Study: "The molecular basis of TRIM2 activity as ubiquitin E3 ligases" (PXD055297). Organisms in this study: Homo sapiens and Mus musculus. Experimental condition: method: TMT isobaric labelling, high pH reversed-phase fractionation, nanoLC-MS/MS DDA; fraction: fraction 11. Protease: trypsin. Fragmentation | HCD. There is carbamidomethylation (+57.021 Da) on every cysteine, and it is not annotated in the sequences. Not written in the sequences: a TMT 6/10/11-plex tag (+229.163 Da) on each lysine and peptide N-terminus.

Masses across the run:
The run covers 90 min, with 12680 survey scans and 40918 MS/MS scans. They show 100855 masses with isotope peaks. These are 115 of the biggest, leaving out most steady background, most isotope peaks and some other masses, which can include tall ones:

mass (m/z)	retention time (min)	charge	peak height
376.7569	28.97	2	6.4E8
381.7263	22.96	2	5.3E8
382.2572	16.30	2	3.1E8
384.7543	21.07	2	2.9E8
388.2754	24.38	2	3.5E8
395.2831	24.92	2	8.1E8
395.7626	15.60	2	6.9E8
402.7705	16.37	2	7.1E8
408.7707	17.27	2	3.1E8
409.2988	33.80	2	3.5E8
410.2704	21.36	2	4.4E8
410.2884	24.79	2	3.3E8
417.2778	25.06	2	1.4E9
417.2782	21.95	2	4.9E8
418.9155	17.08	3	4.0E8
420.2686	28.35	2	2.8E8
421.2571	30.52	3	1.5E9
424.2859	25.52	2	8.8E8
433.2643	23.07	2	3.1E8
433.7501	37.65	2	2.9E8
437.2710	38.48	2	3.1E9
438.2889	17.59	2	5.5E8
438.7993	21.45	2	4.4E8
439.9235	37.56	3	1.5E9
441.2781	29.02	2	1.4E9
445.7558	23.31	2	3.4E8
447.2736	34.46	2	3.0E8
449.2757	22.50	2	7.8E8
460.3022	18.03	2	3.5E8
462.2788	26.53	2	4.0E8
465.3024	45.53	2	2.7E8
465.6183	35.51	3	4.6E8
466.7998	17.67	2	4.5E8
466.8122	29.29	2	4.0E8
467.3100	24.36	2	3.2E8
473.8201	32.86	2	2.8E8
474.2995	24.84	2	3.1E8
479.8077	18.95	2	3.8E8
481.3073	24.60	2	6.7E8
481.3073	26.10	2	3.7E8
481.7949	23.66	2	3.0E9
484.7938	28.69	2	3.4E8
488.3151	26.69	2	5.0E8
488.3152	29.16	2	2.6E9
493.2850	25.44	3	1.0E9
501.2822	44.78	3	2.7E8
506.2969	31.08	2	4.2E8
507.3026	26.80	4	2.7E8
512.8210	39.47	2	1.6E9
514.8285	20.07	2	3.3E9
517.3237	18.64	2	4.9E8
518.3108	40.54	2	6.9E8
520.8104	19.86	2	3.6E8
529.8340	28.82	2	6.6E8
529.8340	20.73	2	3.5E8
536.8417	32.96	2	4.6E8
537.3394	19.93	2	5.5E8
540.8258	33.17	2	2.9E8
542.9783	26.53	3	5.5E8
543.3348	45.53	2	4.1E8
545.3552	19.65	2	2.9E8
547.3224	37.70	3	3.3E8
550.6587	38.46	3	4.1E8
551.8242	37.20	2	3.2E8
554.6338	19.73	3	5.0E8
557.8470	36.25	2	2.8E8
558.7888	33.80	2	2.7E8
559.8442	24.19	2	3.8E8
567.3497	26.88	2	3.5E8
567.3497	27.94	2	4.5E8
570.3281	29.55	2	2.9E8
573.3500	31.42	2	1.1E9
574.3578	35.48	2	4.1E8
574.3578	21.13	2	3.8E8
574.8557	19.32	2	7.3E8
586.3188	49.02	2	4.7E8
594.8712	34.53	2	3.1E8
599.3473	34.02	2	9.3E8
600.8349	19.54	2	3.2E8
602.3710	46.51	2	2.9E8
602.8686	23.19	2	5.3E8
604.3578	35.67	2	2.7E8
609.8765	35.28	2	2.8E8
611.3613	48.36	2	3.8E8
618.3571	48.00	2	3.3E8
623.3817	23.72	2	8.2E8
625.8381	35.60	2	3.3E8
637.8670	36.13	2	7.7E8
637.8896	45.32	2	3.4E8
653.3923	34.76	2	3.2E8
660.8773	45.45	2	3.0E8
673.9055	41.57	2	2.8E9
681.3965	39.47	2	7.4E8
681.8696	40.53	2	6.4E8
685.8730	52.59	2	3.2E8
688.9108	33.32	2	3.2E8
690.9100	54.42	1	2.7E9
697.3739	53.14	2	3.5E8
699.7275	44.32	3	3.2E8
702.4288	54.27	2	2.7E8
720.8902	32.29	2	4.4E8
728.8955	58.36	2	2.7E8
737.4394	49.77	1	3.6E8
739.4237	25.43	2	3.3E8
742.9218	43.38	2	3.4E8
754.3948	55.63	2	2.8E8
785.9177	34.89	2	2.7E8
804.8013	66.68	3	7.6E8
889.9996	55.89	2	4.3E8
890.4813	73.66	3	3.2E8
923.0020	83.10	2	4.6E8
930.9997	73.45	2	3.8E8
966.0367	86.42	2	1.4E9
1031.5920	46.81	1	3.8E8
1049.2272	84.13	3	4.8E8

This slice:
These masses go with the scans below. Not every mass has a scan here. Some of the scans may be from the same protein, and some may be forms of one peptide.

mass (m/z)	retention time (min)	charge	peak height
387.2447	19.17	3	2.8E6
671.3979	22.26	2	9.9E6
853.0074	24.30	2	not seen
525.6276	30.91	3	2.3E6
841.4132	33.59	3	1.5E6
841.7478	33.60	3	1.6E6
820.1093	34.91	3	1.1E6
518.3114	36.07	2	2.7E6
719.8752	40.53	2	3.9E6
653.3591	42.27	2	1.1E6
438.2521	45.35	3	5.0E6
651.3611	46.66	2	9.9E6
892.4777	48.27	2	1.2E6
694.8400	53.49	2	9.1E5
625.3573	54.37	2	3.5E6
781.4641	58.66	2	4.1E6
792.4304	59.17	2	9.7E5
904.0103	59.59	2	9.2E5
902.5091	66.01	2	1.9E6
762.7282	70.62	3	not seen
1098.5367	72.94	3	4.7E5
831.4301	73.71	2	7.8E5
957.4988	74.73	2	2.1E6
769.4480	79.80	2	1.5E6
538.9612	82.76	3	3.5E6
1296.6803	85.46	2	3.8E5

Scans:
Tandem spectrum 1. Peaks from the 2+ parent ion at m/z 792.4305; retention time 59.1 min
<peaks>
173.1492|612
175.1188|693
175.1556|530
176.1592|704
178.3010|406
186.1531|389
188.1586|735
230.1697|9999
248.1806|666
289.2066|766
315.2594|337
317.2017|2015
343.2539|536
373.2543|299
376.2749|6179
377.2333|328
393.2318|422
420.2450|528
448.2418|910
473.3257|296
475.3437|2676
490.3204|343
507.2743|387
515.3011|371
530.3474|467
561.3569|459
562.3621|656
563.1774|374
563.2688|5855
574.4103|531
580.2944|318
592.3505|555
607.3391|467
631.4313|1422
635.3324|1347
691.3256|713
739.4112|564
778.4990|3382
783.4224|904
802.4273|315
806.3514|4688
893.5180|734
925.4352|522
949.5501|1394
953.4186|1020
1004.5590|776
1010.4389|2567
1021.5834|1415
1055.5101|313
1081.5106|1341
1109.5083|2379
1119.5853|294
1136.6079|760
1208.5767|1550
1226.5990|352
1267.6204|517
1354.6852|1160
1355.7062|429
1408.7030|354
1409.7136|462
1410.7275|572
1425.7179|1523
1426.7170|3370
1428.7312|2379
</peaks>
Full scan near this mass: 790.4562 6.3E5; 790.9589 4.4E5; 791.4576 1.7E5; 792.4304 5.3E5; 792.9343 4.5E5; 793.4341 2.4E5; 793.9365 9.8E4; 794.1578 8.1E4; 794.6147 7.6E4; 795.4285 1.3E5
Leading candidate: SMDQDFGVVK
Confidence: very strong
Protein: Segment polarity protein dishevelled homolog DVL-2 (Dvl2, Q60838) (or a close relative)
Fragment matches: y1 (376.2749), y2 (475.3437), y3 (574.4103), y4 (631.4313), y5 (778.4990), y6 (893.5180), y7 (1021.5834), y8 (1136.6079), b1 (317.2017), b2 (448.2418), b3 (563.2688), b4 (691.3256), b5 (806.3514), b6 (953.4186), b7 (1010.4389), b8 (1109.5083), b9 (1208.5767), y7-NH3 (1004.5590), y8-NH3 (1119.5853), a1 (289.2066), a2 (420.2450), a8 (1081.5106), precursor-H2O++ (783.4224), intact tag (230.1697)

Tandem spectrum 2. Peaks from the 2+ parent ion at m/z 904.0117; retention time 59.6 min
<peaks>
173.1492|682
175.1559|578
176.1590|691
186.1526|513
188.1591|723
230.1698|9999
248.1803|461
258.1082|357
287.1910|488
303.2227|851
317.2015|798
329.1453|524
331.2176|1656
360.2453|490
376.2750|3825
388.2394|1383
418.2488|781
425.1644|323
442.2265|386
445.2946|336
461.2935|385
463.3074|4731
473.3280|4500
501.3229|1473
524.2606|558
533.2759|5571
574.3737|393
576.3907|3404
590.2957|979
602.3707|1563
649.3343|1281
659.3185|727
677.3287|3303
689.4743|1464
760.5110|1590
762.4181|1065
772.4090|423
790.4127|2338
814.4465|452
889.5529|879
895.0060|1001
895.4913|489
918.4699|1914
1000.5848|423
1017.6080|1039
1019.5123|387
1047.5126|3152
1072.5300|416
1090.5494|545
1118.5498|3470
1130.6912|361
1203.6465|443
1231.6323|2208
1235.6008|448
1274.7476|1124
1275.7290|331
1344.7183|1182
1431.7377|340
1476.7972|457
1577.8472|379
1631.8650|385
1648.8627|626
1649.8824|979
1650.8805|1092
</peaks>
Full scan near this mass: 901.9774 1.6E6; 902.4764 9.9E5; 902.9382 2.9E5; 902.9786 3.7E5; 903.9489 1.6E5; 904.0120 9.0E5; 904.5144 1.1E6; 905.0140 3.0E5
Leading candidate: TSDGSIQEAIISK
Confidence: very strong
Protein: AT-rich interactive domain-containing protein 4A (Arid4a, F8VPQ2)
Fragment matches: y1 (376.2750), y2 (463.3074), y3 (576.3907), y4 (689.4743), y5 (760.5110), y6 (889.5529), y7 (1017.6080), y8 (1130.6912), y10 (1274.7476), y12 (1476.7972), b1 (331.2176), b2 (418.2488), b3 (533.2759), b4 (590.2957), b5 (677.3287), b6 (790.4127), b7 (918.4699), b8 (1047.5126), b9 (1118.5498), b10 (1231.6323), b11 (1344.7183), b12 (1431.7377), y2-H2O (445.2946), y7-NH3 (1000.5848), b5-H2O (659.3185), b6-H2O (772.4090), a1 (303.2227), a5 (649.3343), a6 (762.4181), a8 (1019.5123), a9 (1090.5494), a10 (1203.6465), precursor-H2O++ (895.0060), precursor-NH3++ (895.4913), internal QE (258.1082), internal QEA (329.1453), internal IQEA (442.2265), intact tag (230.1698)

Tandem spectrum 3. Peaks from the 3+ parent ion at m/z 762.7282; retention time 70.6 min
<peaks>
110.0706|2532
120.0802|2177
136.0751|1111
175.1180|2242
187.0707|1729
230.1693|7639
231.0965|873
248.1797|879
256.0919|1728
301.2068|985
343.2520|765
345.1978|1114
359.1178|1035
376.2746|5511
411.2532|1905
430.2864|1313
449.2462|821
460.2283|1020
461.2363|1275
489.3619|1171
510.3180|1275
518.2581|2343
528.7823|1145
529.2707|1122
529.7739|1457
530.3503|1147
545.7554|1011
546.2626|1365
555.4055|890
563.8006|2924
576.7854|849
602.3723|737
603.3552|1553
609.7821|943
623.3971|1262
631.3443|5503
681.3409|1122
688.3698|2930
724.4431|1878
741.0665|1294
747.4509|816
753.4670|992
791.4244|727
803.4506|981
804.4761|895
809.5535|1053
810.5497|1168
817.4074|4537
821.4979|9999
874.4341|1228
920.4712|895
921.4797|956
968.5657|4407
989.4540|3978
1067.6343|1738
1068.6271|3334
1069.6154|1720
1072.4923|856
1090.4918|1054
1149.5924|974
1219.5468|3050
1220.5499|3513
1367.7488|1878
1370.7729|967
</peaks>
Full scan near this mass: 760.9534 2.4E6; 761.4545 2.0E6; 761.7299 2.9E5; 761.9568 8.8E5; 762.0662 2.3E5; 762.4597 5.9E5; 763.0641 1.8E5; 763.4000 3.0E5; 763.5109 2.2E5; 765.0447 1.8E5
Leading candidate: ACGLGEGDTEVFPTLHVVR
Confidence: very strong
Protein: Non-lysosomal glucosylceramidase (Gba2, Q69ZF3)
Fragment matches: y1 (175.1180), y4 (510.3180), y5 (623.3971), y6 (724.4431), y7 (821.4979), y7++ (411.2532), y8 (968.5657), y9 (1067.6343), b1 (301.2068), b2 (461.2363), b3 (518.2581), b4 (631.3443), b5 (688.3698), b6 (817.4074), b7 (874.4341), b8 (989.4540), b9 (1090.4918), b10 (1219.5468), y7-NH3 (804.4761), b9-H2O (1072.4923), internal GE (187.0707), internal TE (231.0965), internal GEGD (359.1178), internal PTLH (449.2462), imm(H) (110.0706), imm(F) (120.0802), intact tag (230.1693), b10 M+1 (1220.5499)

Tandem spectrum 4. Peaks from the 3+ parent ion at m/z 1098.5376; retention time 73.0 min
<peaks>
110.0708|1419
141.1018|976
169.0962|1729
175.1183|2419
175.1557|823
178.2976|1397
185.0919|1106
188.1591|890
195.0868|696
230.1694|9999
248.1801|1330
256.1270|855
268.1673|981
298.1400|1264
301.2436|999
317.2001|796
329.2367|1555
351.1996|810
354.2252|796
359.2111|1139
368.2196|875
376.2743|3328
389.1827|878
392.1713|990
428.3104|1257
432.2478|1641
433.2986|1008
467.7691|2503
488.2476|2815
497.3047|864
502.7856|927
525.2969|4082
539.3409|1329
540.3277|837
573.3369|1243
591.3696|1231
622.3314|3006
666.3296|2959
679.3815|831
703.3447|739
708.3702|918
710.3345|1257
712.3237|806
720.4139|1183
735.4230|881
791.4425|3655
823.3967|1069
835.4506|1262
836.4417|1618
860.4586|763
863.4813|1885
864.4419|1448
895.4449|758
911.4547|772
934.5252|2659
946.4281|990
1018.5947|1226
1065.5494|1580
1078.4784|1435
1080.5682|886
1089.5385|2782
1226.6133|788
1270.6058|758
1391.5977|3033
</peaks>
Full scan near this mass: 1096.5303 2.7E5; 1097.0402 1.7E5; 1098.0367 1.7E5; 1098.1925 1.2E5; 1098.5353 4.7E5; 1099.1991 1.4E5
Leading candidate: TGHPLQAPLSPAELMEPSETGGCPTLGCR selected as M+1
Confidence: strong
Protein: Lethal(3)malignant brain tumor-like protein 3 (L3mbtl3, Q8BLB7)
Fragment matches: y1 (175.1183), y3 (392.1713), y6 (703.3447), y10 (1078.4784), y13 (1391.5977), b3 (525.2969), b5 (735.4230), b5++ (368.2196), b6 (863.4813), b6++ (432.2478), b7 (934.5252), b7++ (467.7691), b5-H2O++ (359.2111), a3 (497.3047), internal SPA (256.1270), internal PAE (298.1400), imm(H) (110.0708), intact tag (230.1694)

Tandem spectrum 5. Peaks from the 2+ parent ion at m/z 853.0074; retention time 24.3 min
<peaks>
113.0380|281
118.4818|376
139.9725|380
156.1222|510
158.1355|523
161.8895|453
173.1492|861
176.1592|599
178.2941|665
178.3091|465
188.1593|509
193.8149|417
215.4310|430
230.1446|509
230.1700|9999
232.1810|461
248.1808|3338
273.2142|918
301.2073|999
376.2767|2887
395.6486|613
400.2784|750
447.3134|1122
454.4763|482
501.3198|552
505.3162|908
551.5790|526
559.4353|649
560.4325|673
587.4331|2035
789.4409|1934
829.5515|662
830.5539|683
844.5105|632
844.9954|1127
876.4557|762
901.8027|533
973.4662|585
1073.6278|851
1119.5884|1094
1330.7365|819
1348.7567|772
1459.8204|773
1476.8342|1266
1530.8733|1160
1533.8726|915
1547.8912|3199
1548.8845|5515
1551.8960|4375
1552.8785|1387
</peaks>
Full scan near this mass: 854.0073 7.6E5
Leading candidate: none found

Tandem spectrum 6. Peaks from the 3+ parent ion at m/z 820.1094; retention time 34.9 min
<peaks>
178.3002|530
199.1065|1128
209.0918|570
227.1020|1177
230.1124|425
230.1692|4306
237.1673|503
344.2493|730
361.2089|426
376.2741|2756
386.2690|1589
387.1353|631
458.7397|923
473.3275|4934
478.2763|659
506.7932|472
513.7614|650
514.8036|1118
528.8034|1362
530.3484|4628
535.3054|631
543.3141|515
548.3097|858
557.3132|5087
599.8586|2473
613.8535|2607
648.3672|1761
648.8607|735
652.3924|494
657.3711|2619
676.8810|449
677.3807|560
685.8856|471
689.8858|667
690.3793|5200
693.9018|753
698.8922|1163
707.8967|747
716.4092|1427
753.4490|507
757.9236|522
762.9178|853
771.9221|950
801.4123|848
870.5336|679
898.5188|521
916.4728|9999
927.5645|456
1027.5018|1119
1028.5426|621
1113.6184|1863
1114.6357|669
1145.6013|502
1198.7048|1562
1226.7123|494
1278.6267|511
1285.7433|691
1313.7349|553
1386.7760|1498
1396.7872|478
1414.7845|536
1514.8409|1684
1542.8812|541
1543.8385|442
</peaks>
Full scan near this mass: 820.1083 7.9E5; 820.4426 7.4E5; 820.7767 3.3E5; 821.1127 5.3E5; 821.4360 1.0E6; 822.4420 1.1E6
Leading candidate: RPSVTQGTGLSTQPECGPK
Confidence: very strong
Protein: Non-lysosomal glucosylceramidase (Gba2, Q69ZF3)
Fragment matches: y1 (376.2741), y2 (473.3275), y2++ (237.1673), y3 (530.3484), y4 (690.3793), y6 (916.4728), y6++ (458.7397), b1 (386.2690), b6 (898.5188), b7++ (478.2763), b8++ (528.8034), b9 (1113.6184), b9++ (557.3132), b10 (1226.7123), b10++ (613.8535), b11 (1313.7349), b11++ (657.3711), b12 (1414.7845), b12++ (707.8967), b13++ (771.9221), y5-H2O (801.4123), y7-NH3 (1027.5018), y7-H2O++ (513.7614), b4-NH3 (652.3924), b5-NH3 (753.4490), b9-H2O++ (548.3097), b11-H2O++ (648.3672), b11-NH3++ (648.8607), b12-H2O++ (698.8922), b13-H2O++ (762.9178), a6 (870.5336), a10 (1198.7048), a11 (1285.7433), internal PE-CO (199.1065), internal PE-H2O (209.0918), internal PE (227.1020), internal TQ (230.1124), internal PEC (387.1353), intact tag (230.1692)

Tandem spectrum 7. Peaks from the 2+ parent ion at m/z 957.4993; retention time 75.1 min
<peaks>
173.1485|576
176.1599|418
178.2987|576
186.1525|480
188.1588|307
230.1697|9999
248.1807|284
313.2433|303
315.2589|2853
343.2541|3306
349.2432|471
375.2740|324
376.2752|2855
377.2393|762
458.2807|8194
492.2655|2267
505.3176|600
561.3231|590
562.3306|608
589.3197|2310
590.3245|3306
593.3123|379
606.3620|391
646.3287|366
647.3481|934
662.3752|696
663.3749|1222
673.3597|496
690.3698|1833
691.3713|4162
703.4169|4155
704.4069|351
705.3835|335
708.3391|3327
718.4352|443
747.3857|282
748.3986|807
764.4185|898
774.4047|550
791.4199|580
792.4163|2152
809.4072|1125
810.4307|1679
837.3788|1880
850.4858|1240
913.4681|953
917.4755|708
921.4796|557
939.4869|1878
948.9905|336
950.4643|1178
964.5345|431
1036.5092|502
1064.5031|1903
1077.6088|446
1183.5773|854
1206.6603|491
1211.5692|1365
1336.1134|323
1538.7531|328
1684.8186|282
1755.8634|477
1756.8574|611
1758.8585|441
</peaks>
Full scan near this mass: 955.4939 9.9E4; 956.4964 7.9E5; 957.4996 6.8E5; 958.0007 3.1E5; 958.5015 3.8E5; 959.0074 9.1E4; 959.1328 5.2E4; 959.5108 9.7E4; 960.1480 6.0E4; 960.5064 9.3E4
Leading candidate: FDTDELNFPTEK
Confidence: very strong
Protein: Sodium/potassium-transporting ATPase subunit alpha-2 (Atp1a2, Q6PIE5)
Fragment matches: y1 (376.2752), y2 (505.3176), y3 (606.3620), y4 (703.4169), y5 (850.4858), y6 (964.5345), y7 (1077.6088), y8 (1206.6603), b1 (377.2393), b2 (492.2655), b3 (593.3123), b4 (708.3391), b5 (837.3788), b6 (950.4643), b7 (1064.5031), b8 (1211.5692), a1 (349.2432), a7 (1036.5092), a8 (1183.5773), precursor-NH3++ (948.9905), intact tag (230.1697)

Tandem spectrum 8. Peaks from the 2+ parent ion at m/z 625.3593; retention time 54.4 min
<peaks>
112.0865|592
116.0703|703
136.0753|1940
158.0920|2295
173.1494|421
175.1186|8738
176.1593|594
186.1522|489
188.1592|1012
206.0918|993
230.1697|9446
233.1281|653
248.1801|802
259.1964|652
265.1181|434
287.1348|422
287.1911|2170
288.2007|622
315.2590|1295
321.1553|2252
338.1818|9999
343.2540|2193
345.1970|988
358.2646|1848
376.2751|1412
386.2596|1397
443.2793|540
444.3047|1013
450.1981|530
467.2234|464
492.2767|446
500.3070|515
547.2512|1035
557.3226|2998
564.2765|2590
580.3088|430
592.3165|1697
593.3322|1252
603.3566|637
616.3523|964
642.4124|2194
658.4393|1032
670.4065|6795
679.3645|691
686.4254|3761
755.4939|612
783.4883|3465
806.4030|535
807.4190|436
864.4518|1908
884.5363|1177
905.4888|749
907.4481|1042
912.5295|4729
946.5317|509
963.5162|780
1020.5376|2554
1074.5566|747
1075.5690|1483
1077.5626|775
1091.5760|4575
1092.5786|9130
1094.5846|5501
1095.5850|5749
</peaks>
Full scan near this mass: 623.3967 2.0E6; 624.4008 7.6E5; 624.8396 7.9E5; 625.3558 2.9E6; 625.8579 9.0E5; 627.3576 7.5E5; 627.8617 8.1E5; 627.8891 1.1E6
Leading candidate: GVGGGLLEYR
Confidence: very strong
Protein: Acyl-coenzyme A thioesterase 2, mitochondrial (Acot2, Q9QYR9) (or a close relative)
Fragment matches: y1 (175.1186), y2 (338.1818), y3 (467.2234), y4 (580.3088), y8 (864.4518), y9 (963.5162), b1 (287.1911), b2 (386.2596), b3 (443.2793), b4 (500.3070), b5 (557.3226), b6 (670.4065), b7 (783.4883), b8 (912.5295), y1-NH3 (158.0920), y2-NH3 (321.1553), y3-NH3 (450.1981), a1 (259.1964), a2 (358.2646), a6 (642.4124), a7 (755.4939), a8 (884.5363), precursor-H2O++ (616.3523), imm(R-NH3) (112.0865), imm(Y) (136.0753), intact tag (230.1697)

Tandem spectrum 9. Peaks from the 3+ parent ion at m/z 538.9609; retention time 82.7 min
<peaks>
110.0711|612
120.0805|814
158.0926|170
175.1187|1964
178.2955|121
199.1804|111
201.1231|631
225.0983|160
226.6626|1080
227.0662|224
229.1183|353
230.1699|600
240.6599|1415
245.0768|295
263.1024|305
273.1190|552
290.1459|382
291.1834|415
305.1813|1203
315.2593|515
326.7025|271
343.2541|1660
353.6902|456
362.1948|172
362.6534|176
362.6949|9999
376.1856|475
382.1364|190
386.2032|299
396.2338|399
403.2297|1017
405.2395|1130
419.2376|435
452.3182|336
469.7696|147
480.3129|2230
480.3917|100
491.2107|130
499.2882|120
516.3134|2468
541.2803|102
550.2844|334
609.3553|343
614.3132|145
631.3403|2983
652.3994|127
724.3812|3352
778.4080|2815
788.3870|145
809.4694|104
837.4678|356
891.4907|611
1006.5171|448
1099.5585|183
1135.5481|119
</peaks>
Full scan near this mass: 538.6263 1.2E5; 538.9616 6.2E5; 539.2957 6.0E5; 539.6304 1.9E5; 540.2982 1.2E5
Leading candidate: IHEDIFDIIDR
Confidence: very strong
Protein: Tubulin gamma-1 chain (Tubg1, P83887) (or a close relative)
Fragment matches: y1 (175.1187), y2 (290.1459), y3 (403.2297), y4 (516.3134), y5 (631.3403), y6 (778.4080), y7 (891.4907), y8 (1006.5171), b1 (343.2541), b2 (480.3129), b2++ (240.6599), b3 (609.3553), b3++ (305.1813), b4 (724.3812), b4++ (362.6949), b5 (837.4678), b5++ (419.2376), b7 (1099.5585), b7++ (550.2844), y1-NH3 (158.0926), y2-NH3 (273.1190), y3-NH3 (386.2032), y4-NH3 (499.2882), y5-NH3 (614.3132), b4-H2O++ (353.6902), b7-H2O++ (541.2803), a1 (315.2593), a2 (452.3182), a5 (809.4694), internal DI-CO (201.1231), internal ED-H2O (227.0662), internal DI (229.1183), internal ED (245.0768), internal FD (263.1024), internal DIF (376.1856), internal HED (382.1364), internal DIFD (491.2107), imm(H) (110.0711), imm(F) (120.0805), intact tag (230.1699)

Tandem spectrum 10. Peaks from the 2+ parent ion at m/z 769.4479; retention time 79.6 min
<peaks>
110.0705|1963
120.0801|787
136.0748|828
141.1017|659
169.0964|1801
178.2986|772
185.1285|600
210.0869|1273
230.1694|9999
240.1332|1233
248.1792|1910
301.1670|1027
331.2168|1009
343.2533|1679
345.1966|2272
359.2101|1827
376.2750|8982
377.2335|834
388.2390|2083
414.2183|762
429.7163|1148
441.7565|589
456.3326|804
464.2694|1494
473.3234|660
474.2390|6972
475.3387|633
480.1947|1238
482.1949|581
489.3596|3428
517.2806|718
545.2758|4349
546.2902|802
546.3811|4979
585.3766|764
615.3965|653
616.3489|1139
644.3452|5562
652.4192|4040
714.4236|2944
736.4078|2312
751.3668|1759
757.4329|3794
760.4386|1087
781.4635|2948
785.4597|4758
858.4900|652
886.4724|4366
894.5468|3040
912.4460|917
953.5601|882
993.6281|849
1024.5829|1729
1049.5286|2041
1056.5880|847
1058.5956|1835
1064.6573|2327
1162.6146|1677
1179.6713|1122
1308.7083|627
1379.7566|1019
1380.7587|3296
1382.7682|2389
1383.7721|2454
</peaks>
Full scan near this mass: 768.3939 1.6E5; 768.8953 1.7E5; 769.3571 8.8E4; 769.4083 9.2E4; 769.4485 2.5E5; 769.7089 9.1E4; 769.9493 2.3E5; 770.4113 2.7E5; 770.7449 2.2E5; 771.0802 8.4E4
Leading candidate: EDAVLEYLK
Confidence: very strong
Protein: Moesin (Msn, P26041)
Fragment matches: y1 (376.2750), y2 (489.3596), y3 (652.4192), y4 (781.4635), y5 (894.5468), y6 (993.6281), y7 (1064.6573), y8 (1179.6713), b1 (359.2101), b2 (474.2390), b3 (545.2758), b4 (644.3452), b5 (757.4329), b6 (886.4724), b7 (1049.5286), b8 (1162.6146), a1 (331.2168), a3 (517.2806), a4 (616.3489), precursor-H2O++ (760.4386), imm(Y) (136.0748), intact tag (230.1694)

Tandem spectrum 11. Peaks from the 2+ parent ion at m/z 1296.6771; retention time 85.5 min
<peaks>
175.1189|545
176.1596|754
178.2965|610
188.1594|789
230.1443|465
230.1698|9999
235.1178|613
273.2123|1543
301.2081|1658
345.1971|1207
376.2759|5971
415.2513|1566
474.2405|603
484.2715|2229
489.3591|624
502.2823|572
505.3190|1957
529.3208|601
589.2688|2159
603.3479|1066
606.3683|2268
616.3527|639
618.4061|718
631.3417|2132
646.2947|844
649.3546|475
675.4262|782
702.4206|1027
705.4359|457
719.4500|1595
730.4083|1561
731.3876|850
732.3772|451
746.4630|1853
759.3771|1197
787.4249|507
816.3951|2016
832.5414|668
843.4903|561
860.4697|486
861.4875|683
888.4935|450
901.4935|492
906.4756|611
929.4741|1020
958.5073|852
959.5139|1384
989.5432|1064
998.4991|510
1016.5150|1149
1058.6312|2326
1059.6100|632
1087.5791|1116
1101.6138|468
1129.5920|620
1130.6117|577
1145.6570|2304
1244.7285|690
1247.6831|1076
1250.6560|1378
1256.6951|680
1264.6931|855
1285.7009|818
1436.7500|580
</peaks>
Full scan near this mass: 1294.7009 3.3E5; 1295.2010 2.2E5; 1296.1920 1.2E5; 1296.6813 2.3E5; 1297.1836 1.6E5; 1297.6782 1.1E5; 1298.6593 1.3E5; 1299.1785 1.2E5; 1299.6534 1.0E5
Leading candidate: DEDGLGISIIGM(+15.99)GVGADAGLEK selected as M+1
Confidence: strong
Protein: Neurabin-1 (Ppp1r9a, H3BJD6)
Fragment matches: y1 (376.2759), y2 (505.3190), y3 (618.4061), y4 (675.4262), y5 (746.4630), y6 (861.4875), y8 (989.5432), y16++ (888.4935), b1 (345.1971), b2 (474.2405), b3 (589.2688), b4 (646.2947), b5 (759.3771), b6 (816.3951), b7 (929.4741), b8 (1016.5150), b9 (1129.5920), y6-H2O (843.4903), y12-CH4SO (1285.7009), b8-H2O (998.4991), intact tag (230.1698)

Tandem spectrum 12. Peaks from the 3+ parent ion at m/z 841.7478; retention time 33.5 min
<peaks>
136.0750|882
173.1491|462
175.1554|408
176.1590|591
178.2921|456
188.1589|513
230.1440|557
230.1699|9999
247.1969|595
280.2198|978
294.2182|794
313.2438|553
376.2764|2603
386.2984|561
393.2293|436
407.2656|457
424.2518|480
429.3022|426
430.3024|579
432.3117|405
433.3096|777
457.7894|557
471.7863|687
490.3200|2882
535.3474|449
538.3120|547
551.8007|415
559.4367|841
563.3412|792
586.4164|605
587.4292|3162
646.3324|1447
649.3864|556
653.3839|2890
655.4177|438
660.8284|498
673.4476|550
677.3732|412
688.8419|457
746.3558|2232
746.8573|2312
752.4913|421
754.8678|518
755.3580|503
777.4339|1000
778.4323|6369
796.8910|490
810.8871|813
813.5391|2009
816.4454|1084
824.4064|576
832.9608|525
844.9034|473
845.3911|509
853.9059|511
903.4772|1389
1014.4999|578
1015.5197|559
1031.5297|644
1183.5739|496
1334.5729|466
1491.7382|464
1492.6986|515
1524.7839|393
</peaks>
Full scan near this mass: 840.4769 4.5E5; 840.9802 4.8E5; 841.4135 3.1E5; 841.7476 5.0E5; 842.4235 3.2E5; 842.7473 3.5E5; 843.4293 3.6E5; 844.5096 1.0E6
Leading candidate: KPEECGCGDQSYYNK selected as M+1
Confidence: very strong
Protein: Extracellular sulfatase Sulf-1 (Sulf1, Q8K007)
Fragment matches: y1 (376.2764), y2 (490.3200), y3 (653.3839), y4 (816.4454), y5 (903.4772), y6 (1031.5297), b1 (587.4292), b1++ (294.2182), b3++ (407.2656), b4++ (471.7863), b5++ (551.8007), b8++ (688.8419), b9++ (746.3558), b11++ (853.9059), y6-NH3 (1014.4999), b11-H2O++ (844.9034), b11-NH3++ (845.3911), a1 (559.4367), imm(Y) (136.0750), intact tag (230.1699), b9++ M+1 (746.8573)

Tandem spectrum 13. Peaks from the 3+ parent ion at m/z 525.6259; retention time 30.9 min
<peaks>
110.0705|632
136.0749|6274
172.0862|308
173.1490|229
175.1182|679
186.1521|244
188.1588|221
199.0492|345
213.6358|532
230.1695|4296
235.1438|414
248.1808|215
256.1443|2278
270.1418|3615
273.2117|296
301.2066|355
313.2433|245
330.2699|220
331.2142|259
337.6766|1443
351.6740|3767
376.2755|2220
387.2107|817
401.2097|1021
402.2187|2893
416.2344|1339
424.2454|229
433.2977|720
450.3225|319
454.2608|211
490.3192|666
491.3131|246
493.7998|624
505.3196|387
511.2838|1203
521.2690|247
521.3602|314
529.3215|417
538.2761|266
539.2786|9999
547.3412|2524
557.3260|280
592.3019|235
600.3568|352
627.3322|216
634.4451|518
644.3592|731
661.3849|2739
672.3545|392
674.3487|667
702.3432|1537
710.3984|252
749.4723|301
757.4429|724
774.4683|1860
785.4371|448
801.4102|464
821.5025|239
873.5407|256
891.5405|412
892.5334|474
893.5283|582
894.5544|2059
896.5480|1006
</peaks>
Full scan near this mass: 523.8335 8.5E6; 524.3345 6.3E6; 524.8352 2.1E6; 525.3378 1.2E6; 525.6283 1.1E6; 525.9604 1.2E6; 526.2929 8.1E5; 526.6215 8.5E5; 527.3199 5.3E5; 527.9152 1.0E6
Leading candidate: GDHYVLNGNK
Confidence: very strong
Protein: Isovaleryl-CoA dehydrogenase, mitochondrial (Ivd, Q9JHI5)
Fragment matches: y1 (376.2755), y2 (490.3192), y3 (547.3412), y4 (661.3849), y5 (774.4683), y6 (873.5407), b2 (402.2187), b3 (539.2786), b3++ (270.1418), b4 (702.3432), b4++ (351.6740), b5 (801.4102), b5++ (401.2097), y4-NH3 (644.3592), y5-NH3 (757.4429), b3-H2O (521.2690), a3 (511.2838), a4 (674.3487), imm(H) (110.0705), imm(Y) (136.0749), intact tag (230.1695)

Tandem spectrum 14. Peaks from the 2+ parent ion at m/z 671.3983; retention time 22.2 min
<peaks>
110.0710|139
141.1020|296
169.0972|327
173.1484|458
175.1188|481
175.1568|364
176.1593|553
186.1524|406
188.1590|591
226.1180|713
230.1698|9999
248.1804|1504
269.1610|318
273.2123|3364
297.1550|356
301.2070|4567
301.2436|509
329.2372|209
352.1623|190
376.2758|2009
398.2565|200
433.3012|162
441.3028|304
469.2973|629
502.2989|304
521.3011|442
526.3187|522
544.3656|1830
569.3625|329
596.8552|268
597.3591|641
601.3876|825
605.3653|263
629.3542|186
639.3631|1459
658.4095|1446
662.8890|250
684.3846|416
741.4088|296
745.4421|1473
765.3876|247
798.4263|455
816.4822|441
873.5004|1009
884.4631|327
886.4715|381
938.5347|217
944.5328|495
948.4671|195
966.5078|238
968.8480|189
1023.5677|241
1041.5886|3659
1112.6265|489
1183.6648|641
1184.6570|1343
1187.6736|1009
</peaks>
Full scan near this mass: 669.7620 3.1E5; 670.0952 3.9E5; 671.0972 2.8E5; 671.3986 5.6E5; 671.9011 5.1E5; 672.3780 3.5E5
Leading candidate: APAGASGGPAK
Confidence: very strong
Protein: Nucleolar protein 14 (Nop14, Q8R3N1)
Fragment matches: y1 (376.2758), y3 (544.3656), y4 (601.3876), y5 (658.4095), y6 (745.4421), y7 (816.4822), y8 (873.5004), y9 (944.5328), y10 (1041.5886), y10++ (521.3011), b1 (301.2070), b2 (398.2565), b3 (469.2973), b4 (526.3187), b5 (597.3591), b6 (684.3846), b7 (741.4088), b8 (798.4263), a1 (273.2123), a3 (441.3028), a5 (569.3625), precursor-NH3++ (662.8890), internal PA-CO (141.1020), internal PA (169.0972), internal PAG (226.1180), internal PAGA (297.1550), intact tag (230.1698)

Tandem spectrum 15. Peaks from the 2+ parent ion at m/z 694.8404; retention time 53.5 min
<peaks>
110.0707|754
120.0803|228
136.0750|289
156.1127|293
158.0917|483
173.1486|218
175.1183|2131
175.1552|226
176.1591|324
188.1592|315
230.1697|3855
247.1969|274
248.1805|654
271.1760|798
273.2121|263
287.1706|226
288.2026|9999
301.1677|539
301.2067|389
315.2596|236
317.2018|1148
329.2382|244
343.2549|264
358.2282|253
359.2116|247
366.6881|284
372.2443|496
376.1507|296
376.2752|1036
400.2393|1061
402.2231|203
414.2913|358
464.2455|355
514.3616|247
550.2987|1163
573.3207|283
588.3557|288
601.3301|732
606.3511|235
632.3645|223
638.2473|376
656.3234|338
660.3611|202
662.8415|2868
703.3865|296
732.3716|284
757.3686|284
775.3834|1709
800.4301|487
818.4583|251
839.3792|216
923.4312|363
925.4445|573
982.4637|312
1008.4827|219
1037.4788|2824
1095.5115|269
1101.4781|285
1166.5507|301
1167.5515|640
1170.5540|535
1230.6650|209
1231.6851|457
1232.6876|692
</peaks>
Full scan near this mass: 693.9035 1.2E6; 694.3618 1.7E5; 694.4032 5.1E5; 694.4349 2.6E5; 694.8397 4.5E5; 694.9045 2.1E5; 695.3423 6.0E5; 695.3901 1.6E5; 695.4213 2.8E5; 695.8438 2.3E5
Leading candidate: SM(+15.99)PYDFDIR
Confidence: very strong
Protein: Extracellular sulfatase Sulf-1 (Sulf1, Q8K007)
Fragment matches: y1 (175.1183), y2 (288.2026), y4 (550.2987), y7 (925.4445), b1 (317.2018), b5 (839.3792), b7 (1101.4781), y1-NH3 (158.0917), y2-NH3 (271.1760), y8-CH4SO (1008.4827), b2-CH4SO (400.2393), b5-CH4SO (775.3834), b7-CH4SO (1037.4788), precursor-CH4SO++ (662.8415), internal PYD (376.1507), internal PYDFD (638.2473), imm(F) (120.0803), imm(Y) (136.0750), intact tag (230.1697)

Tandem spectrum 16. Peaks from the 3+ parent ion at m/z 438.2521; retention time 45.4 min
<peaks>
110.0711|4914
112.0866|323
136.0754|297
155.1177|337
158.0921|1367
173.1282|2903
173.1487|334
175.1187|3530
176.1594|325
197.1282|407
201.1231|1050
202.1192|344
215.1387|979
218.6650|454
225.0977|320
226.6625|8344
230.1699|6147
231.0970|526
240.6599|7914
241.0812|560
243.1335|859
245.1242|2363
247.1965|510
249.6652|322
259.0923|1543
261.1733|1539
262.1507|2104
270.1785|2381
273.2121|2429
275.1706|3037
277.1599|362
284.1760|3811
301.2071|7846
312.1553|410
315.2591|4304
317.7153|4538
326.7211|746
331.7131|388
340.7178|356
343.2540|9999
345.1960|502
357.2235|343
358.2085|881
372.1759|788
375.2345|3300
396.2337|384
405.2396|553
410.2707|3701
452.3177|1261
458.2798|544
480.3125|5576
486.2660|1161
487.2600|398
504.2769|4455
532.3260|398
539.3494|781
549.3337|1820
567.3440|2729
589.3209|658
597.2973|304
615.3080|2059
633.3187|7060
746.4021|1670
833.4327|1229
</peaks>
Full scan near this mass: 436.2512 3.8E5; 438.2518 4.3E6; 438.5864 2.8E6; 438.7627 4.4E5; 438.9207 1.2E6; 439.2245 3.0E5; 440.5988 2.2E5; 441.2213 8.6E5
Leading candidate: IHSLEELSR
Confidence: very strong
Protein: UDP-N-acetylglucosamine transferase subunit ALG14 (Alg14, Q9D081)
Fragment matches: y1 (175.1187), y2 (262.1507), y3 (375.2345), y4 (504.2769), y5 (633.3187), y6 (746.4021), y7 (833.4327), b1 (343.2540), b2 (480.3125), b2++ (240.6599), b3 (567.3440), b3++ (284.1760), b4++ (340.7178), b5++ (405.2396), y1-NH3 (158.0921), y2-NH3 (245.1242), y3-H2O (357.2235), y3-NH3 (358.2085), y4-H2O (486.2660), y5-H2O (615.3080), b3-H2O (549.3337), b3-H2O++ (275.1706), b4-H2O++ (331.7131), b5-H2O++ (396.2337), a1 (315.2591), a2 (452.3177), a3 (539.3494), internal SL-CO (173.1282), internal SL (201.1231), internal LE-CO (215.1387), internal HS (225.0977), internal EE-CO (231.0970), internal EE-H2O (241.0812), internal LE (243.1335), internal EE (259.0923), internal LEE (372.1759), imm(H) (110.0711), imm(R-NH3) (112.0866), intact tag (230.1699)

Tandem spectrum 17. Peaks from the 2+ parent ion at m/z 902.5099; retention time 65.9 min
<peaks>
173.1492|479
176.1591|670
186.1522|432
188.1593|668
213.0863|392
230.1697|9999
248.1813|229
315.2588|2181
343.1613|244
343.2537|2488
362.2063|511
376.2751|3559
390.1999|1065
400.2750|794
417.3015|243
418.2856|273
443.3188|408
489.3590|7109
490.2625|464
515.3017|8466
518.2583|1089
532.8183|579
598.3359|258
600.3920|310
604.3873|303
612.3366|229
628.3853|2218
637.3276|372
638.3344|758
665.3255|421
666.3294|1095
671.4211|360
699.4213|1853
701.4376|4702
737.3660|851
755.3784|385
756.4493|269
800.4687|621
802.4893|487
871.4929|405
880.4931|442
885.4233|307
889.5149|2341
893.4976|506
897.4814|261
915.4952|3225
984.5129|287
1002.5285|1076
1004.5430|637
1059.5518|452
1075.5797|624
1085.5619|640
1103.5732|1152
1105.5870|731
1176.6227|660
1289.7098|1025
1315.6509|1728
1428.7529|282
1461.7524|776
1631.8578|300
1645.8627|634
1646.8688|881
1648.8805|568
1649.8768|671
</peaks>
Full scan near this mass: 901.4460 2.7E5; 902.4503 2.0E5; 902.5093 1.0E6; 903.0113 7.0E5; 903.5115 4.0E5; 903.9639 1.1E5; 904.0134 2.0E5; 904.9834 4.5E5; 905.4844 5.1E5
Leading candidate: IGDLATDSTPDLK
Confidence: very strong
Protein: Nucleolar protein 14 (Nop14, Q8R3N1)
Fragment matches: y1 (376.2751), y2 (489.3590), y3 (604.3873), y4 (701.4376), y5 (802.4893), y6 (889.5149), y7 (1004.5430), y8 (1105.5870), y9 (1176.6227), y10 (1289.7098), y12 (1461.7524), b1 (343.2537), b2 (400.2750), b3 (515.3017), b4 (628.3853), b5 (699.4213), b6 (800.4687), b7 (915.4952), b8 (1002.5285), b9 (1103.5732), b11 (1315.6509), b7-H2O (897.4814), b8-H2O (984.5129), b9-H2O (1085.5619), a1 (315.2588), a4 (600.3920), a9 (1075.5797), precursor-H2O++ (893.4976), internal PD (213.0863), intact tag (230.1697)

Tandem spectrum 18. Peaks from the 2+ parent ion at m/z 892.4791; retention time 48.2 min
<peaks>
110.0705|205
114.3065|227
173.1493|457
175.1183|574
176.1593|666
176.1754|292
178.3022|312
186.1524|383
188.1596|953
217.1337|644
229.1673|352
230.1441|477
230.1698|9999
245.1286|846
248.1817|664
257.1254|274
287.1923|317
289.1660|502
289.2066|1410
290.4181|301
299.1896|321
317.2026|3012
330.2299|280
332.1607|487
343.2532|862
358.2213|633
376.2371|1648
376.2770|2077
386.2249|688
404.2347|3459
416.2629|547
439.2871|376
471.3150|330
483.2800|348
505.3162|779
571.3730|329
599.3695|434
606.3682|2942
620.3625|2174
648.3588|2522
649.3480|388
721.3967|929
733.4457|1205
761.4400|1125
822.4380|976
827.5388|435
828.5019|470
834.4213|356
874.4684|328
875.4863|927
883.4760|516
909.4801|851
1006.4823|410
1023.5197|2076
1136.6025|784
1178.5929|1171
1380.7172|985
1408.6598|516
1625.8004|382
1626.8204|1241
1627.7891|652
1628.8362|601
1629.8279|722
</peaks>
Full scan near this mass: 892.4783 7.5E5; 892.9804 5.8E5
Leading candidate: SSPFINSTDTEK
Confidence: very strong
Protein: Solute carrier family 12 member 5 (Slc12a5, Q91V14)
Fragment matches: y1 (376.2770), y2 (505.3162), y3 (606.3682), y4 (721.3967), y5 (822.4380), y6 (909.4801), y7 (1023.5197), y8 (1136.6025), y10 (1380.7172), b1 (317.2026), b2 (404.2347), b4 (648.3588), b5 (761.4400), b6 (875.4863), b9 (1178.5929), y7-NH3 (1006.4823), b2-H2O (386.2249), b3-H2O (483.2800), a1 (289.2066), a2 (376.2371), a4 (620.3625), a5 (733.4457), precursor-H2O++ (883.4760), internal PF-CO (217.1337), internal PF (245.1286), internal SPF (332.1607), intact tag (230.1698)

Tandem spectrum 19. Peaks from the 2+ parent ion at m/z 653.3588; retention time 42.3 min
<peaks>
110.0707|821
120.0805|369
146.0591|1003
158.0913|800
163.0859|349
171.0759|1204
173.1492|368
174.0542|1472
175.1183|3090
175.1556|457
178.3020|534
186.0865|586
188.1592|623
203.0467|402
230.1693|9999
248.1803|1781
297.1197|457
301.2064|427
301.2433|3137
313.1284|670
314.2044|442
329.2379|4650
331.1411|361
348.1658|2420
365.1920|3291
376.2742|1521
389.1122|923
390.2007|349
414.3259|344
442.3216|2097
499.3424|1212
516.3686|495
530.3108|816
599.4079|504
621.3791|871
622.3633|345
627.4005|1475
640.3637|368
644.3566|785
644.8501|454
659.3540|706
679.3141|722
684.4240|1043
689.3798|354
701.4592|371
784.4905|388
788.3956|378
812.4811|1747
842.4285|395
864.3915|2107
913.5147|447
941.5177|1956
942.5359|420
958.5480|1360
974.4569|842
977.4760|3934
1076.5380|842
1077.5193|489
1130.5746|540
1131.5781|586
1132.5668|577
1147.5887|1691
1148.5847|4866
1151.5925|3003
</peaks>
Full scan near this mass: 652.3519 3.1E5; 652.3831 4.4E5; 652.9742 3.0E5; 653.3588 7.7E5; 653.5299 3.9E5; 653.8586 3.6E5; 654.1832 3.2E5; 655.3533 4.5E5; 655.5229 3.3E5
Leading candidate: VLGQGQEW(+3.99)R
Confidence: strong
Protein: Procollagen-lysine,2-oxoglutarate 5-dioxygenase 2 (Plod2, Q9R0B9)
Fragment matches: y1 (175.1183), y2 (365.1920), y5 (679.3141), y7 (864.3915), y8 (977.4760), b1 (329.2379), b2 (442.3216), b3 (499.3424), b4 (627.4005), b5 (684.4240), b6 (812.4811), b7 (941.5177), y1-NH3 (158.0913), y2-NH3 (348.1658), a1 (301.2433), a2 (414.3259), a4 (599.4079), a6 (784.4905), precursor-H2O++ (644.3566), precursor-NH3++ (644.8501), internal GQ (186.0865), intact tag (230.1693)

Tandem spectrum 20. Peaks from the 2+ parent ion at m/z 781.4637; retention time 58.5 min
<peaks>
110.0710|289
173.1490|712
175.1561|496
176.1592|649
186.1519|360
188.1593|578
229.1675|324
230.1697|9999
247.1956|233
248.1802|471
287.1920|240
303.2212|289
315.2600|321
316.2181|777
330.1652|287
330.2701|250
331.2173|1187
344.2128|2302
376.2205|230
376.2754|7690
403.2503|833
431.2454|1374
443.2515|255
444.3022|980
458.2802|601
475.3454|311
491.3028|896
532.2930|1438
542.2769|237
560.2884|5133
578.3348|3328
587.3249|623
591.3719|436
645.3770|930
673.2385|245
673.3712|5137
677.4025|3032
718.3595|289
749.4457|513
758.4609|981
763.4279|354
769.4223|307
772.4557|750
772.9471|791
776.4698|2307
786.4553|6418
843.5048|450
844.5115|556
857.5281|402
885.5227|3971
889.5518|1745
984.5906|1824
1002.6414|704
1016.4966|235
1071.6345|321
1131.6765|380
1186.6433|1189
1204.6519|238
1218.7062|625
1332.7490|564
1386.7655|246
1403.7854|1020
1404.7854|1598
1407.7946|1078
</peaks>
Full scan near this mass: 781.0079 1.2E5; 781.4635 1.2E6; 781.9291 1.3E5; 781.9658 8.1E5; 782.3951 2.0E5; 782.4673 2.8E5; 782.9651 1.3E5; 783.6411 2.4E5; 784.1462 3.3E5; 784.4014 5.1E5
Leading candidate: NSELLVVSDK
Confidence: very strong
Protein: Nucleolar protein 14 (Nop14, Q8R3N1)
Fragment matches: y1 (376.2754), y2 (491.3028), y3 (578.3348), y4 (677.4025), y5 (776.4698), y6 (889.5518), y7 (1002.6414), y8 (1131.6765), y9 (1218.7062), b1 (344.2128), b2 (431.2454), b3 (560.2884), b4 (673.3712), b5 (786.4553), b6 (885.5227), b7 (984.5906), b9 (1186.6433), y5-H2O (758.4609), b3-H2O (542.2769), b5-NH3 (769.4223), a1 (316.2181), a2 (403.2503), a3 (532.2930), a4 (645.3770), a6 (857.5281), precursor-H2O++ (772.4557), precursor-NH3++ (772.9471), internal SEL (330.1652), internal SELL (443.2515), intact tag (230.1697)

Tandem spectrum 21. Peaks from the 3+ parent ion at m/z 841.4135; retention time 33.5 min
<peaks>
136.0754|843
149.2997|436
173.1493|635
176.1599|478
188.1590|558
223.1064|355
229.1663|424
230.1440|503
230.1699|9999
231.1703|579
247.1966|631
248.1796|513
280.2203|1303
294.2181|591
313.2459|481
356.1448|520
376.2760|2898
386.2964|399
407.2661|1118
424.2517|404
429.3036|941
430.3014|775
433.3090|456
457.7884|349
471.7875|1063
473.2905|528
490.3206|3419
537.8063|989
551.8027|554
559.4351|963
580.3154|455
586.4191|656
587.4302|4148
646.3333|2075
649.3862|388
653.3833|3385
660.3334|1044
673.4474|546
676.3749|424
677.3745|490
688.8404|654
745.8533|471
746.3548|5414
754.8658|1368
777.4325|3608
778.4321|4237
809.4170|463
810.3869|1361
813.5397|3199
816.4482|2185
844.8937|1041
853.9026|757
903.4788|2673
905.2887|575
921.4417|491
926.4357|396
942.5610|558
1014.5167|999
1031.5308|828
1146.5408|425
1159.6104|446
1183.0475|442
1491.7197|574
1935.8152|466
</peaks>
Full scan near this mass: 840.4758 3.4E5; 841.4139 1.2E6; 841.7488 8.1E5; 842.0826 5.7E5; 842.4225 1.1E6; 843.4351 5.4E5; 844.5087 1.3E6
Leading candidate: KPEECGCGDQSYYNK
Confidence: very strong
Protein: Extracellular sulfatase Sulf-1 (Sulf1, Q8K007)
Fragment matches: y1 (376.2760), y2 (490.3206), y3 (653.3833), y4 (816.4482), y5 (903.4788), y6 (1031.5308), y14 (1935.8152), b1 (587.4302), b1++ (294.2181), b3++ (407.2661), b4 (942.5610), b4++ (471.7875), b5++ (551.8027), b6 (1159.6104), b6++ (580.3154), b7++ (660.3334), b8++ (688.8404), b9++ (746.3548), b10++ (810.3869), b11++ (853.9026), y2-NH3 (473.2905), y6-NH3 (1014.5167), b11-H2O++ (844.8937), b12-H2O++ (926.4357), a1 (559.4351), internal PEE (356.1448), imm(Y) (136.0754), intact tag (230.1699)

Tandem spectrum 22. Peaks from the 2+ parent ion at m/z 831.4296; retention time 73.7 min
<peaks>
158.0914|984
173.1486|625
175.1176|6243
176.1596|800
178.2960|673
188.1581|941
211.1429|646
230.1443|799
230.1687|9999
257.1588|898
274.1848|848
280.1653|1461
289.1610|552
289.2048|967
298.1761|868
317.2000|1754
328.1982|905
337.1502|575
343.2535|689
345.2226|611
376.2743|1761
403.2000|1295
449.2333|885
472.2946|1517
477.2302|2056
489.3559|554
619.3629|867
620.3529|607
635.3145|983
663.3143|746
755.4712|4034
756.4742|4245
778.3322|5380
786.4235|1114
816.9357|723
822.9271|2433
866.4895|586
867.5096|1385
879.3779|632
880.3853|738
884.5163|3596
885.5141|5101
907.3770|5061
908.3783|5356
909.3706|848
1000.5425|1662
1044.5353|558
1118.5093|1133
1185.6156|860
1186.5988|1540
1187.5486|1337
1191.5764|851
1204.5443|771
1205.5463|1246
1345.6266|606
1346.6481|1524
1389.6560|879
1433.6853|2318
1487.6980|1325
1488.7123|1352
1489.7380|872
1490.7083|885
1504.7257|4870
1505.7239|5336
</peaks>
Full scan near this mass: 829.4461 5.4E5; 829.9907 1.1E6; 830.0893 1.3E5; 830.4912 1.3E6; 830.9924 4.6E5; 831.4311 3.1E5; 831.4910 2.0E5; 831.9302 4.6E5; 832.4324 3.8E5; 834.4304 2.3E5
Leading candidate: SCWDEPLSIAVR
Confidence: very strong
Protein: Acyl-coenzyme A thioesterase 2, mitochondrial (Acot2, Q9QYR9) (or a close relative)
Fragment matches: y1 (175.1176), y2 (274.1848), y3 (345.2226), y7 (755.4712), y8 (884.5163), y10 (1185.6156), b1 (317.2000), b2 (477.2302), b3 (663.3143), b4 (778.3322), b5 (907.3770), b8 (1204.5443), y1-NH3 (158.0914), y2-NH3 (257.1588), y3-NH3 (328.1982), a1 (289.2048), a2 (449.2333), a3 (635.3145), a5 (879.3779), internal PLS-H2O (280.1653), internal PLS (298.1761), intact tag (230.1687), b5 M+1 (908.3783)

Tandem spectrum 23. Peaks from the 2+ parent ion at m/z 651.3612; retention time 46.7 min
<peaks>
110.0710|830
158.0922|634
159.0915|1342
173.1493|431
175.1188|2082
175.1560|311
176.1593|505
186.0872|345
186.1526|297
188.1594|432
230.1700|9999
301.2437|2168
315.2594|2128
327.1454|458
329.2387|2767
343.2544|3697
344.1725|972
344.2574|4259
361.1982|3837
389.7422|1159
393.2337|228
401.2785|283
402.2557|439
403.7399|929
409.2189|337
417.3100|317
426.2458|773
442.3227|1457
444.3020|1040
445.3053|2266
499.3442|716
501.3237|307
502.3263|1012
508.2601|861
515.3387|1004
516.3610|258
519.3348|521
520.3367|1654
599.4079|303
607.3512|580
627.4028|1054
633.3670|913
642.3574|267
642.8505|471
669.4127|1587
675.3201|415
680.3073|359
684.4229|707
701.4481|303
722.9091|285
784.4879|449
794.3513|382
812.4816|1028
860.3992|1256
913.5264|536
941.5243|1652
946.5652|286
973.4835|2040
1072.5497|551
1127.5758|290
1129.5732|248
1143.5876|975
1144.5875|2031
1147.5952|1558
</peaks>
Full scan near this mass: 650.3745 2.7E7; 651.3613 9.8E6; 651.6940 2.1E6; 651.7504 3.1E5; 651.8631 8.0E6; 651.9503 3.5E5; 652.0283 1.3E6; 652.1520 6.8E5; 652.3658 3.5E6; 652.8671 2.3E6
Against scan 19, the neutral mass is about 4.00 Da lighter. The peaks in common include scan 19's b1, b2, b3, b4, b5, b6, b7 and y1. Shifted by that mass: scan 19's y2 to 361.1982, y5 to 675.3201, y7 to 860.3992, y8 to 973.4835.
Leading candidate: VLGQGQEWR
Confidence: very strong
Protein: Procollagen-lysine,2-oxoglutarate 5-dioxygenase 2 (Plod2, Q9R0B9)
Fragment matches: y1 (175.1188), y2 (361.1982), y5 (675.3201), y7 (860.3992), y8 (973.4835), b1 (329.2387), b2 (442.3227), b3 (499.3442), b4 (627.4028), b5 (684.4229), b6 (812.4816), b7 (941.5243), y1-NH3 (158.0922), y2-NH3 (344.1725), a1 (301.2437), a4 (599.4079), a6 (784.4879), a7 (913.5264), precursor-H2O++ (642.3574), precursor-NH3++ (642.8505), imm(W) (159.0915), intact tag (230.1700)

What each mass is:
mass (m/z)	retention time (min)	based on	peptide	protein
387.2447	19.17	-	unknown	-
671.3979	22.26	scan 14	APAGASGGPAK	Nop14
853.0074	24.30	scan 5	unknown	-
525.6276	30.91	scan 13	GDHYVLNGNK	Ivd
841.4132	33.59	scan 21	KPEECGCGDQSYYNK	Sulf1
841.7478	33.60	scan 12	KPEECGCGDQSYYNK selected as M+1	Sulf1
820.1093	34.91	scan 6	RPSVTQGTGLSTQPECGPK	Gba2
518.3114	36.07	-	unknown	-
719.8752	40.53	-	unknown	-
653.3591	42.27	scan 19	VLGQGQEW(+3.99)R	Plod2
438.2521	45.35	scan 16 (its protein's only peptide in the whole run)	IHSLEELSR	Alg14 (rests on one peptide)
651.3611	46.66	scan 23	VLGQGQEWR	Plod2
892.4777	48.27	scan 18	SSPFINSTDTEK	Slc12a5
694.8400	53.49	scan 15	SM(+15.99)PYDFDIR	Sulf1
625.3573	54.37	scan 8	GVGGGLLEYR	Acot2 (or a close relative)
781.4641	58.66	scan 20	NSELLVVSDK	Nop14
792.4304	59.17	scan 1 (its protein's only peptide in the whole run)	SMDQDFGVVK	Dvl2 (or a close relative) (rests on one peptide)
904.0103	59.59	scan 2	TSDGSIQEAIISK	Arid4a
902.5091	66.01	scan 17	IGDLATDSTPDLK	Nop14
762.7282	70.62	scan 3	ACGLGEGDTEVFPTLHVVR	Gba2
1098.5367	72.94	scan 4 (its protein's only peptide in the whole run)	TGHPLQAPLSPAELMEPSETGGCPTLGCR selected as M+1	L3mbtl3 (rests on one peptide)
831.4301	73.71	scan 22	SCWDEPLSIAVR	Acot2 (or a close relative)
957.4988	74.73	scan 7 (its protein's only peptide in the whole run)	FDTDELNFPTEK	Atp1a2 (rests on one peptide)
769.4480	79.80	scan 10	EDAVLEYLK	Msn
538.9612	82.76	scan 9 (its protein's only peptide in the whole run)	IHEDIFDIIDR	Tubg1 (or a close relative) (rests on one peptide)
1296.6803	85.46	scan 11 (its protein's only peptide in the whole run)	DEDGLGISIIGM(+15.99)GVGADAGLEK selected as M+1	Ppp1r9a (rests on one peptide)

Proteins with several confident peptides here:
- Scans 3 and 6: 2 peptides of Non-lysosomal glucosylceramidase (Gba2, Q69ZF3). These scans cover residues 753-771 and 891-909 of its 918 residues.
- Scans 8 and 22: 2 peptides of Acyl-coenzyme A thioesterase 2, mitochondrial (Acot2, Q9QYR9). These scans cover residues 54-65 and 206-215 of its 453 residues. Each could also come from a close relative.
- Scans 12, 15 and 21: 2 peptides of Extracellular sulfatase Sulf-1 (Sulf1, Q8K007). These scans cover residues 331-339 and 670-684 of its 870 residues.
- Scans 14, 17 and 20: 3 peptides of Nucleolar protein 14 (Nop14, Q8R3N1). These scans cover residues 16-26, 484-496 and 647-656 of its 860 residues.